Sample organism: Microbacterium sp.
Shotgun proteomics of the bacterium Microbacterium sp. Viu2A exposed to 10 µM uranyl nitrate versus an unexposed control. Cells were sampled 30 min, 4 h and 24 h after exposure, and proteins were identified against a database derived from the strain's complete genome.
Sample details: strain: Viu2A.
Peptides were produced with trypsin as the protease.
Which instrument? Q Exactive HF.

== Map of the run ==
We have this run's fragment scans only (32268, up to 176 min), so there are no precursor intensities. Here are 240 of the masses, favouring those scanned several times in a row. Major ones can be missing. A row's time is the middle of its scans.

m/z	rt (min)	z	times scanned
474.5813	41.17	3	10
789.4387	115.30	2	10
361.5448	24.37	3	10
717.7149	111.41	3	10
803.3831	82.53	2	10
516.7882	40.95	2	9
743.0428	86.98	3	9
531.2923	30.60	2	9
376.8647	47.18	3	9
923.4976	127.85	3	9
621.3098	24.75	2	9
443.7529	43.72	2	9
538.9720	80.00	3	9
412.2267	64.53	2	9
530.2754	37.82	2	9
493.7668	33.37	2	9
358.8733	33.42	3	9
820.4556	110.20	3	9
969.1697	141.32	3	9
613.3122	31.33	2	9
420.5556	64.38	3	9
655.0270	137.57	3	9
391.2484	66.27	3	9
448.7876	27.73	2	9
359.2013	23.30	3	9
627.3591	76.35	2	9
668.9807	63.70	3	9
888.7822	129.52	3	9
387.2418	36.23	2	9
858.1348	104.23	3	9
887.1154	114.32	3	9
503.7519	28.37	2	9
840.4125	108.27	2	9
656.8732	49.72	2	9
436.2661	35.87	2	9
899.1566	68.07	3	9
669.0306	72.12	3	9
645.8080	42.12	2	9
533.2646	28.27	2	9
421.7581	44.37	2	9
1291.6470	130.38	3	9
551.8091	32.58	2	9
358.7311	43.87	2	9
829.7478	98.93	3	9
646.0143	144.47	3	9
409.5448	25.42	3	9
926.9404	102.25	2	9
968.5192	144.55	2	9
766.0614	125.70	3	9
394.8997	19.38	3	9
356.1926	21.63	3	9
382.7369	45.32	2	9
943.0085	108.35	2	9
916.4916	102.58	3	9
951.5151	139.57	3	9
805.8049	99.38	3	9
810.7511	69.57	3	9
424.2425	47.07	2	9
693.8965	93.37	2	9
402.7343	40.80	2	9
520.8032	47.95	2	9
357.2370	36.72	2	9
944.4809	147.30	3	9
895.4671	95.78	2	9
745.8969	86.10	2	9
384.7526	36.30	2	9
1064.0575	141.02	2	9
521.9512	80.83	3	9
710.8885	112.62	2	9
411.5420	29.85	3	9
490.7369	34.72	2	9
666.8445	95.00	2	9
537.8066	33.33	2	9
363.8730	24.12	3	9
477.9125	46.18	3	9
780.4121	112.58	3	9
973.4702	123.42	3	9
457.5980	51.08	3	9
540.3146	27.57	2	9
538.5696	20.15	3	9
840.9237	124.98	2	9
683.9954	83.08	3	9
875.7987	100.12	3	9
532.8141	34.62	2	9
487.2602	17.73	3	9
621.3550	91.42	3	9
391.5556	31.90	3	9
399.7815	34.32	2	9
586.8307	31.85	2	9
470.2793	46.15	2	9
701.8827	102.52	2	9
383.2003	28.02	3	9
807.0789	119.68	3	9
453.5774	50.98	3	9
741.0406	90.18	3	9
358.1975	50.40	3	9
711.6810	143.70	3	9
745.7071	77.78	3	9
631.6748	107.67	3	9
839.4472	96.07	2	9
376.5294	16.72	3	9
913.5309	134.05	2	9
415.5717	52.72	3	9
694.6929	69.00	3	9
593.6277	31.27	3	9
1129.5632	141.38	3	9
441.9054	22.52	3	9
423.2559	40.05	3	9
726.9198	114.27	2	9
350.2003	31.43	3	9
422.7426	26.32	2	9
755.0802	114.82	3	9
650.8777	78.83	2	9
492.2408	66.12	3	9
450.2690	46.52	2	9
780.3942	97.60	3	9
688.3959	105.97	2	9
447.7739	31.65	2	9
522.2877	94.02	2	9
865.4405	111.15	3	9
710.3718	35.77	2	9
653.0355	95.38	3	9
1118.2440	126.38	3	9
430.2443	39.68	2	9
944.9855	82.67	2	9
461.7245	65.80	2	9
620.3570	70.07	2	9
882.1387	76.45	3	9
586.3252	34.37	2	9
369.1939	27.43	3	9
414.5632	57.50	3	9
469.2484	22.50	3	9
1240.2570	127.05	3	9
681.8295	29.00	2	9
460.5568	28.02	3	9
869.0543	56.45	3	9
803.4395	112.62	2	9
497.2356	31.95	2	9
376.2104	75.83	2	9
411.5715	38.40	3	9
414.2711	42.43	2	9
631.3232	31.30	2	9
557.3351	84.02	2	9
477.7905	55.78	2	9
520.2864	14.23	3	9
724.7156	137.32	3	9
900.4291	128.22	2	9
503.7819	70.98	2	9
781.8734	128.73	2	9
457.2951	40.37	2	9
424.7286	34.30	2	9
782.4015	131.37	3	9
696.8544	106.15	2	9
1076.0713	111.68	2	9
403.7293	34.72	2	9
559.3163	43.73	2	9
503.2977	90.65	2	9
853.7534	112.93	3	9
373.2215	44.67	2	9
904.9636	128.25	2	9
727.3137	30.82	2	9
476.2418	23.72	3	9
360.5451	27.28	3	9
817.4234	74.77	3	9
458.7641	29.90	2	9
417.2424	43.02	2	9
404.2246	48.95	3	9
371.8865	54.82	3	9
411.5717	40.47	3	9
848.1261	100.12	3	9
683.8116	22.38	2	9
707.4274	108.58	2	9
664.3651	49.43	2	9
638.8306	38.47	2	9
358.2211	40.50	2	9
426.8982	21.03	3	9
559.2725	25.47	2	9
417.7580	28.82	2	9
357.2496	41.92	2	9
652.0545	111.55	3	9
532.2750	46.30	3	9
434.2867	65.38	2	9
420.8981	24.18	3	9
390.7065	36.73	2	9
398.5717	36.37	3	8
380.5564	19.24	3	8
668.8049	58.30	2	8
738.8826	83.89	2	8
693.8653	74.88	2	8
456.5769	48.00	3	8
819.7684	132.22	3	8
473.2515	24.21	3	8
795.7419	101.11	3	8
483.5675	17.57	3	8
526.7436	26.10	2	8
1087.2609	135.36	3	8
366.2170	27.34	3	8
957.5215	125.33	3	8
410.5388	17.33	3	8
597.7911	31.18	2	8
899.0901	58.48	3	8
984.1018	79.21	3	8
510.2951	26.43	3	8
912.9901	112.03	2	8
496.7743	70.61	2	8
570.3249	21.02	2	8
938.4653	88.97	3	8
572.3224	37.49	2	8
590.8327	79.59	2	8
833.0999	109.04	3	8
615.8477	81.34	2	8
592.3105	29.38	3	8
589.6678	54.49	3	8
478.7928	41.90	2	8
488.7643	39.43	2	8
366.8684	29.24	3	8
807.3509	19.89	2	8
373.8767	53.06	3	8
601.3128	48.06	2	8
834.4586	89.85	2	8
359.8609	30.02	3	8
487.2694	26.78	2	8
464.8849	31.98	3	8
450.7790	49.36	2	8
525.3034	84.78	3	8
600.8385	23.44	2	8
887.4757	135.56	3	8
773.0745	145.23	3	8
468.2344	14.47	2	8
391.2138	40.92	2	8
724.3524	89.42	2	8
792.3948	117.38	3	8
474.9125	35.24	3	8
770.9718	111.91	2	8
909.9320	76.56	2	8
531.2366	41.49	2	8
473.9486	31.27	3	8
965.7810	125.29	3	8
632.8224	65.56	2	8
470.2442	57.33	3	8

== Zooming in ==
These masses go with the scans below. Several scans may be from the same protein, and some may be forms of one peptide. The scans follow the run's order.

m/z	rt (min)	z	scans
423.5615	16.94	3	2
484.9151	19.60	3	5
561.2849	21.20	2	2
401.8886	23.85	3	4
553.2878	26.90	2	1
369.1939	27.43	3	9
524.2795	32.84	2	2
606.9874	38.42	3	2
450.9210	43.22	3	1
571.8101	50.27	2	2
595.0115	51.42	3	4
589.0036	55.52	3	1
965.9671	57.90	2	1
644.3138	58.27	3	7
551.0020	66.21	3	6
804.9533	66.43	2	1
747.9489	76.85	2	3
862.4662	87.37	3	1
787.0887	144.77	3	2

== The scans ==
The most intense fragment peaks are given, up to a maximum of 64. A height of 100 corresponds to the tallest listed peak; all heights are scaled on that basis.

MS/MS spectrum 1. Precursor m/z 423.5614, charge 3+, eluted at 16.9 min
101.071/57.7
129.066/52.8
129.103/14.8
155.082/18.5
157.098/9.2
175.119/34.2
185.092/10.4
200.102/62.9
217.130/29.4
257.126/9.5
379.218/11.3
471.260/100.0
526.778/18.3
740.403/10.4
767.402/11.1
Rank 1: AGAQPSPSRLER
Match confidence: highly likely, 90%
Fragment matches:
101.071,a2
129.066,b2
157.098,internal PS-CO
175.119,y1
185.092,internal PS
200.102,b3
257.126,internal GAQ
379.218,y6 2+
471.260,y8 2+
526.778,y9-NH3 2+
740.403,y6-NH3

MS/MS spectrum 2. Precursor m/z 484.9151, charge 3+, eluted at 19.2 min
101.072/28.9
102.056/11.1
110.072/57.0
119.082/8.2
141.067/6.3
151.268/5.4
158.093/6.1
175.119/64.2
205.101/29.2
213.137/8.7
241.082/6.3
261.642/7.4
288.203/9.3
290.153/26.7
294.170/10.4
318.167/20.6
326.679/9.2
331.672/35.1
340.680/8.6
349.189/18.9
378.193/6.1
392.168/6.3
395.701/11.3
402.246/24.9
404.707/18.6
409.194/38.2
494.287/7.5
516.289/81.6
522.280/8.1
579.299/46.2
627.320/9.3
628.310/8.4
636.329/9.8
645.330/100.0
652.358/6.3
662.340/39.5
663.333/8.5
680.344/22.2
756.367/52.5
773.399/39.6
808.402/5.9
Rank 1: HRDLGTQENNIR
Match confidence: almost certain, 99%
Fragment matches:
101.072,Q immonium
102.056,E immonium
110.072,H immonium
158.093,y1-NH3
175.119,y1
205.101,b3 2+
261.642,b4 2+
288.203,y2
290.153,b5 2+
294.170,b2
331.672,b6-H2O 2+
340.680,b6 2+
378.193,y6-H2O 2+
392.168,b3-NH3
395.701,b7-H2O 2+
402.246,y3
404.707,b7 2+
409.194,b3
494.287,a4
516.289,y4
522.280,b4
579.299,b5
627.320,y5-H2O
628.310,y5-NH3
645.330,y5
662.340,b6-H2O
680.344,b6
756.367,y6-NH3
773.399,y6
808.402,b7

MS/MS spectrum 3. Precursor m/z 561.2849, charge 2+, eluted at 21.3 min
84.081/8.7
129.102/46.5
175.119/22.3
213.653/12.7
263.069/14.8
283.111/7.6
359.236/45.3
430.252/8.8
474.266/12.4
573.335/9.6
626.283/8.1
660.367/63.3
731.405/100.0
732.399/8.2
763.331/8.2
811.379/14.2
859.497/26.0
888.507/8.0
Rank 1: M(ox)DKASVDLAR
Match confidence: almost certain, 99%
Fragment matches:
84.081,K-NH3 immonium
175.119,y1
263.069,b2
359.236,y3
430.252,y8 2+
474.266,y4
573.335,y5
660.367,y6
731.405,y7
763.331,b7
859.497,y8

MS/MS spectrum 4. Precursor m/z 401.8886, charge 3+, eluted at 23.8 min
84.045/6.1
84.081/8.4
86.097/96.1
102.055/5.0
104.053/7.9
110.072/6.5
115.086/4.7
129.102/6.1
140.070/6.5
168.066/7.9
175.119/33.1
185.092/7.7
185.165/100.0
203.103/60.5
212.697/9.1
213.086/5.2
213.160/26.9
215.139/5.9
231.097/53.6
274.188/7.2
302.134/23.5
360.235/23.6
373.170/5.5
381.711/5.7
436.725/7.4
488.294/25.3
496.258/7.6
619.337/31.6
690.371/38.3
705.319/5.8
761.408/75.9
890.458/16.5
Rank 1: VLTEAAMQGKR
Match confidence: almost certain, 99%
Fragment matches:
84.045,E-H2O immonium
84.081,K-NH3 immonium
86.097,L/I immonium
102.055,E immonium
104.053,M immonium
175.119,y1
185.165,a2
203.103,internal TE-CO
213.086,internal TE-H2O
213.160,b2
215.139,internal LT
231.097,internal TE
302.134,internal TEA
360.235,y3
373.170,internal TEAA
436.725,y8-H2O 2+
488.294,y4
496.258,y9 2+
619.337,y5
690.371,y6
761.408,y7
890.458,y8

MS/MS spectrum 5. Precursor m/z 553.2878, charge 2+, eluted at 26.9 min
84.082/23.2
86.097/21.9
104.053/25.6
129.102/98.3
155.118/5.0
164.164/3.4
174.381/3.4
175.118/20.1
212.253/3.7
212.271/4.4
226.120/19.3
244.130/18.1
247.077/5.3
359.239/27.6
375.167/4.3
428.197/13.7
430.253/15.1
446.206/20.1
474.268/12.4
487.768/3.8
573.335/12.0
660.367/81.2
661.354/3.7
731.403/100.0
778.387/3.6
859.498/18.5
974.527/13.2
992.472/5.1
Relative to scan 3, the neutral mass is about 15.99 Da lighter. The peaks in common include scan 3's y1, y3, y4, y5, y6, y7, y8 and y8 2+. Shifted by that mass: that scan's b2 to 247.077.
Rank 1: MDKASVDLAR
Match confidence: almost certain, 99%
Fragment matches:
84.082,K-NH3 immonium
86.097,L/I immonium
104.053,M immonium
175.118,y1
244.130,internal DK
247.077,b2
359.239,y3
375.167,b3
428.197,b4-H2O
430.253,y8 2+
446.206,b4
474.268,y4
487.768,y9 2+
573.335,y5
660.367,y6
731.403,y7
859.498,y8
974.527,y9

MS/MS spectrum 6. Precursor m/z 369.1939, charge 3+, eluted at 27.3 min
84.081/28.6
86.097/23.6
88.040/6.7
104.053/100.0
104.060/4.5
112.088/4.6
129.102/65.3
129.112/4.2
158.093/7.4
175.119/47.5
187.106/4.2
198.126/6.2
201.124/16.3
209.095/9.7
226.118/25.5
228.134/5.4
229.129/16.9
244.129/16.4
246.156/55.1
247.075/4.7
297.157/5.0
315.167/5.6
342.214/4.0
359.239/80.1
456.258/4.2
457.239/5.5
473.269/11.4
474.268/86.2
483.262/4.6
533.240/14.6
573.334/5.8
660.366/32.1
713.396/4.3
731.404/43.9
The same neutral mass as scan 5, in a different charge state and at about the same time. Recurring here: scan 5's b2, y1, y3, y4, y5, y6 and y7.
Rank 1: MDKASVDLAR
Match confidence: almost certain, 99%
Fragment matches:
84.081,K-NH3 immonium
86.097,L/I immonium
88.040,D immonium
104.053,M immonium
112.088,R-NH3 immonium
129.112,R immonium
158.093,y1-NH3
175.119,y1
187.106,internal SV
229.129,y2-NH3
244.129,internal DK
246.156,y2
247.075,b2
315.167,internal DKA
342.214,y3-NH3
359.239,y3
456.258,y4-H2O
457.239,y4-NH3
474.268,y4
533.240,b5
573.334,y5
660.366,y6
713.396,y7-H2O
731.404,y7

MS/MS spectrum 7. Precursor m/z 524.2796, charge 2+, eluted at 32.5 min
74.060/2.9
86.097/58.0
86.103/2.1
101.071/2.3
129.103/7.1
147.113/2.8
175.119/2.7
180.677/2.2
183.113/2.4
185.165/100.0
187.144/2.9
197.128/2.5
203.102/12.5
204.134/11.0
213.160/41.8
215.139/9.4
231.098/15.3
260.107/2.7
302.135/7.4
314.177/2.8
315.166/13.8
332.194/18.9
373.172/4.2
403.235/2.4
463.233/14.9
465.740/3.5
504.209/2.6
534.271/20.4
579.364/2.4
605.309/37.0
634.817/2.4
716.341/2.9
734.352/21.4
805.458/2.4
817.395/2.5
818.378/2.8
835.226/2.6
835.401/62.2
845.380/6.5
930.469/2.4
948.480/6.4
Relative to scan 4, this peptide measures about 156.10 Da lighter. The peaks in common include that scan's b2. Moved by the same mass: that scan's y3 to 204.134 (y2 here), y4 to 332.194 (y3 here), y5 to 463.233 (y4 here), y6 to 534.271 (y5 here), y7 to 605.309 (y6 here).
Rank 1: VLTEAAMQGK
Match confidence: almost certain, 99%
Fragment matches:
74.060,T immonium
86.097,L/I immonium
101.071,Q immonium
129.103,y1-H2O
147.113,y1
185.165,a2
187.144,internal LT-CO
197.128,internal LT-H2O
203.102,internal TE-CO
204.134,y2
213.160,b2
215.139,internal LT
231.098,internal TE
260.107,internal MQ
302.135,internal TEA
315.166,y3-NH3
332.194,y3
373.172,internal TEAA
463.233,y4
465.740,y9-H2O 2+
534.271,y5
605.309,y6
716.341,y7-H2O
734.352,y7
817.395,y8-H2O
818.378,y8-NH3
835.401,y8
930.469,y9-H2O
948.480,y9

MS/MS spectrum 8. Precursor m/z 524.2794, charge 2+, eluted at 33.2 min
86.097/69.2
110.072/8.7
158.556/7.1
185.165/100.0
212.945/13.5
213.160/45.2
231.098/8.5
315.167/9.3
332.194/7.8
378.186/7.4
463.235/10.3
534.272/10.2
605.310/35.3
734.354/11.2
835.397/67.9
The same precursor as scan 7. Recurring here: that scan's b2, y3, y4, y5, y6, y7 and y8.
Rank 1: VLTEAAMQGK
Match confidence: almost certain, 99%
Fragment matches:
86.097,L/I immonium
185.165,a2
213.160,b2
231.098,internal TE
315.167,y3-NH3
332.194,y3
463.235,y4
534.272,y5
605.310,y6
734.354,y7
835.397,y8

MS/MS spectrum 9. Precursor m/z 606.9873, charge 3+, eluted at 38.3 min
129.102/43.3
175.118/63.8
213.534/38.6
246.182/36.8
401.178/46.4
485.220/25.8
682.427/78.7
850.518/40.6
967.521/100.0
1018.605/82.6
Rank 1: DRDREEPAPAPVTPLR
Match confidence: highly likely, 90%
Fragment matches:
175.118,y1
401.178,b6 2+
485.220,b8 2+
682.427,y6
850.518,y8
1018.605,y10

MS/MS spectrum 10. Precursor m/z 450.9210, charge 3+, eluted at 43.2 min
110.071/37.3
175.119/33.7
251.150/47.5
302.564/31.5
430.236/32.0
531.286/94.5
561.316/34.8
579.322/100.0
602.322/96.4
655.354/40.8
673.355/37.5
Rank 1: HLLGASVAATGTPR
Match confidence: almost certain, 99%
Fragment matches:
110.071,H immonium
175.119,y1
251.150,b2
430.236,y4
531.286,y5
561.316,b6-H2O
579.322,b6
602.322,y6
655.354,y7-H2O
673.355,y7

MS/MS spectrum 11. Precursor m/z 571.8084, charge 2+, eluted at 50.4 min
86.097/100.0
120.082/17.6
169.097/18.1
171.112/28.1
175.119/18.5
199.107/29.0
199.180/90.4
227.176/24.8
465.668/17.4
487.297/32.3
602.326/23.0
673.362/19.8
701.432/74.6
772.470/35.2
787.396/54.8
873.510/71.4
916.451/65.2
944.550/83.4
Rank 1: LLENADAAGLR
Match confidence: highly likely, 90%
Fragment matches:
86.097,L/I immonium
171.112,internal GL
175.119,y1
199.180,a2
227.176,b2
487.297,y5
602.326,y6
673.362,y7
916.451,y9
Further peaks fit a co-eluting peptide: TPATAATILQR (2+, m/z 571.83): b2 199.107, y6 701.432, y7 772.470, y8 873.510, y9 944.550

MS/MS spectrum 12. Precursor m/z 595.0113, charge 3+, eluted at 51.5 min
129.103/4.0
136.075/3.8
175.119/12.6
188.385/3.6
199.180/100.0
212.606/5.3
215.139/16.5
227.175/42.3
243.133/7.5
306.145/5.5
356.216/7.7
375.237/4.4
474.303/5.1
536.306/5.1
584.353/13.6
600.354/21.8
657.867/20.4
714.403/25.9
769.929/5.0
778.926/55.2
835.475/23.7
Rank 1: ILELDKNRNNVVLSR
Match confidence: almost certain, 99%
Fragment matches:
175.119,y1
199.180,a2
215.139,internal LE-CO
227.175,b2
243.133,internal LE
356.216,b3
375.237,y3
474.303,y4
536.306,y9 2+
600.354,y10 2+
657.867,y11 2+
714.403,y12 2+
769.929,y13-H2O 2+
778.926,y13 2+
835.475,y14 2+

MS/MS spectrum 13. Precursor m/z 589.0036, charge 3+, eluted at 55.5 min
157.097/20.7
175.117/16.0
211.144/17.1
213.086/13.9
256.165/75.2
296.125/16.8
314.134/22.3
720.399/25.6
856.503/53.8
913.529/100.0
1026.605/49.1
Rank 1: VGVAPDTVLGPGVQTAKR
Match confidence: highly likely, 90%
Fragment matches:
157.097,b2
175.117,y1
213.086,internal PD
256.165,b3
296.125,internal PDT-H2O
314.134,internal PDT
856.503,y8
913.529,y9
1026.605,y10

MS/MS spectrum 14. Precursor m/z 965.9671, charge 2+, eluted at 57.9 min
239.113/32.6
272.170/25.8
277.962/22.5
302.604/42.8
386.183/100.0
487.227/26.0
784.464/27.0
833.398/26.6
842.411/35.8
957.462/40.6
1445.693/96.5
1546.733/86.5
Rank 1: TFHTGGSASADDITQGLPR
Match confidence: about even, 60%
Could also be: something unlisted, about even, 40%
Fragment matches:
239.113,internal HT
272.170,y2
386.183,b3
487.227,b4
784.464,y7
833.398,y17-NH3 2+
957.462,precursor-NH3 2+

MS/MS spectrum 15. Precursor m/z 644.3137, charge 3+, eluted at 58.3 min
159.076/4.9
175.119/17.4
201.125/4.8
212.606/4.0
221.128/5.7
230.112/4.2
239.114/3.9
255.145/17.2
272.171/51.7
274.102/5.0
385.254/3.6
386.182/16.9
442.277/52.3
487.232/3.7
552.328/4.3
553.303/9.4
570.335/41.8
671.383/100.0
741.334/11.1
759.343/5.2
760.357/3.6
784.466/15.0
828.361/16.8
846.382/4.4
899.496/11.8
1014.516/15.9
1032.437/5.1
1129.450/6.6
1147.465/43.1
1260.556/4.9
Rank 1: TFHTGGSASADDITQGLPR
Match confidence: almost certain, 99%
Fragment matches:
159.076,internal TG
175.119,y1
221.128,a2
230.112,internal TQ
239.114,internal HT
255.145,y2-NH3
272.171,y2
274.102,internal SAD
385.254,y3
386.182,b3
442.277,y4
487.232,b4
553.303,y5-NH3
570.335,y5
671.383,y6
741.334,b8-H2O
759.343,b8
784.466,y7
828.361,b9-H2O
846.382,b9
899.496,y8
1014.516,y9
1032.437,b11
1129.450,b12-H2O
1147.465,b12
1260.556,b13

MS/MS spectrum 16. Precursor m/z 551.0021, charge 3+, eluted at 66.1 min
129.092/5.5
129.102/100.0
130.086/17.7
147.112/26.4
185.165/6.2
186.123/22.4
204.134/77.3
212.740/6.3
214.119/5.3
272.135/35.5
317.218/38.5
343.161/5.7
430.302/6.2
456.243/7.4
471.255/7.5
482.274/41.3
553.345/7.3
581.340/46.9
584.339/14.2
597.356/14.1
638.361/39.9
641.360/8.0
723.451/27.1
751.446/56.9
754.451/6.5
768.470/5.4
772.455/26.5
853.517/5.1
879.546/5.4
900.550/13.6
Rank 1: RDPLVGLKENVIIGK
Match confidence: almost certain, 99%
Fragment matches:
129.102,y1-H2O
130.086,y1-NH3
147.112,y1
186.123,y2-H2O
204.134,y2
214.119,internal NV
272.135,b2
317.218,y3
343.161,internal ENV
430.302,y4
456.243,internal ENVI
471.255,internal KENV
482.274,b4
553.345,a5
581.340,b5
638.361,b6
723.451,a7
751.446,b7
754.451,y7-H2O
772.455,y7
879.546,b8
900.550,y8

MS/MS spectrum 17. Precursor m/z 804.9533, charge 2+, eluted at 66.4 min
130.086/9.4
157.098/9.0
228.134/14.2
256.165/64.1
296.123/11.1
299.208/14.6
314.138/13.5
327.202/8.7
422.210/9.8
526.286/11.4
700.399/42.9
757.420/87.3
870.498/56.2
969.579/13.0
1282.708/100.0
Relative to scan 13, this peptide measures about 156.10 Da lighter. Shared peaks include that scan's b2 and b3. Shifted by that mass: that scan's y8 to 700.399 (y7 here), y9 to 757.420 (y8 here), y10 to 870.498 (y9 here).
Rank 1: VGVAPDTVLGPGVQTAK
Match confidence: highly likely, 90%
Fragment matches:
130.086,y1-NH3
157.098,b2
228.134,internal VQ
256.165,b3
299.208,a4
327.202,b4
526.286,internal PDTVL
700.399,y7
757.420,y8
870.498,y9
969.579,y10
1282.708,y13

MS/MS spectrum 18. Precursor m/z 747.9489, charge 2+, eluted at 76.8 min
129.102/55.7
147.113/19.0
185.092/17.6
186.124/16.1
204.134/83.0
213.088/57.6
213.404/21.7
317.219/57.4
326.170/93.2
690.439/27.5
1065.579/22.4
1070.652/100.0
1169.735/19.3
Compared with scan 16, the neutral mass is about 156.10 Da lighter. Recurring here: that scan's y1, y2 and y3. Shifted by that mass: that scan's b4 to 326.170 (b3 here).
Rank 1: DPLVGLKENVIIGK
Match confidence: almost certain, 99%
Fragment matches:
129.102,y1-H2O
147.113,y1
185.092,a2
186.124,y2-H2O
204.134,y2
213.088,b2
317.219,y3
326.170,b3
690.439,y13 2+
1065.579,b10
1070.652,y10
1169.735,y11

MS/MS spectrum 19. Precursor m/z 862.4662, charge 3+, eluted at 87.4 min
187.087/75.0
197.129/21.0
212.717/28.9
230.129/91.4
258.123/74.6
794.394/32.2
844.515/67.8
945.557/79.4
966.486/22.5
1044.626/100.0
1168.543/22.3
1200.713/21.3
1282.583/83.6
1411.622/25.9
Rank 1: AWGDVEKIKENDGVVTGTVIEVVK
Match confidence: about even, 60%
Could also be: something unlisted, about even, 40%
Fragment matches:
230.129,a2
258.123,b2
844.515,y8
945.557,y9
1044.626,y10
1200.713,y12

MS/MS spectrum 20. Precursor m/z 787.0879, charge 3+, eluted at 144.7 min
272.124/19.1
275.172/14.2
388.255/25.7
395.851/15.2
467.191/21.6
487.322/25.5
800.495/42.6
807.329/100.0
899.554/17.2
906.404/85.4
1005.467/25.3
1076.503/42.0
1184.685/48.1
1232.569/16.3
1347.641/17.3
Rank 1: HDVDPNEVVAVGDLVEALVLQK
Match confidence: almost certain, 99%
Fragment matches:
272.124,internal VGD
275.172,y2
388.255,y3
467.191,b4
487.322,y4
800.495,y7
807.329,b7
899.554,y8
906.404,b8
1005.467,b9
1076.503,b10
1184.685,y11
1232.569,b12
1347.641,b13

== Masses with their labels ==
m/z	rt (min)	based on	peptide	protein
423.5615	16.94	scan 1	AGAQPSPSRLER	ispDF
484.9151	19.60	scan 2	HRDLGTQENNIR	rpoC
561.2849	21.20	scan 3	M(ox)DKASVDLAR	Type 1 glutamine amidotransferase (A0ACD4B430)
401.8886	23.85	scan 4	VLTEAAMQGKR	rpoC
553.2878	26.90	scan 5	MDKASVDLAR	Type 1 glutamine amidotransferase (A0ACD4B430)
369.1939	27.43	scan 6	MDKASVDLAR	Type 1 glutamine amidotransferase (A0ACD4B430)
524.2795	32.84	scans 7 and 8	VLTEAAMQGK	rpoC
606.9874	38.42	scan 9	DRDREEPAPAPVTPLR	sepF
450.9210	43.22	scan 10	HLLGASVAATGTPR	ispDF
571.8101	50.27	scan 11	LLENADAAGLR	Oxidoreductase (A0A4Y4B4Y4)
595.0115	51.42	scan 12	ILELDKNRNNVVLSR	rpsA
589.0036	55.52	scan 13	VGVAPDTVLGPGVQTAKR	Oxidoreductase (A0A4Y4B4Y4)
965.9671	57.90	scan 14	TFHTGGSASADDITQGLPR (uncertain)	rpoC, if the peptide is right
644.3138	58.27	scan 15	TFHTGGSASADDITQGLPR	rpoC
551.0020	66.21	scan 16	RDPLVGLKENVIIGK	rpoC
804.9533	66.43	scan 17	VGVAPDTVLGPGVQTAK	Oxidoreductase (A0A4Y4B4Y4)
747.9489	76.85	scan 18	DPLVGLKENVIIGK	rpoC
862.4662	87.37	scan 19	AWGDVEKIKENDGVVTGTVIEVVK (uncertain)	rpsA, if the peptide is right
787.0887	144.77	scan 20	HDVDPNEVVAVGDLVEALVLQK	rpsA

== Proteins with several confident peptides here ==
- Scans 1 and 10: 2 peptides of Bifunctional enzyme IspD/IspF (ispDF, A0AAD3ZZ30, Microbacterium maritypicum). These scans cover residues 228-241 and 400-411 of its 411 residues.
- Scans 2, 4, 7, 8, 15, 16 and 18: 6 peptides of DNA-directed RNA polymerase subunit beta' (rpoC, A0A4Y4B5L0, Microbacterium maritypicum). These scans cover residues 145-156, 997-1015 and 1205-1229 of its 1291 residues. Scan 14 may belong here too.
- Scans 11, 13 and 17: 3 peptides of Oxidoreductase (MLI01_06470, A0A4Y4B4Y4, Microbacterium maritypicum). These scans cover residues 111-139 of its 379 residues.
- Scans 12 and 20: 2 peptides of 30S ribosomal protein S1 (rpsA, A0ACD4B9M4, Microbacterium maritypicum). These scans cover residues 74-95 and 175-189 of its 484 residues. Scan 19 may belong here too.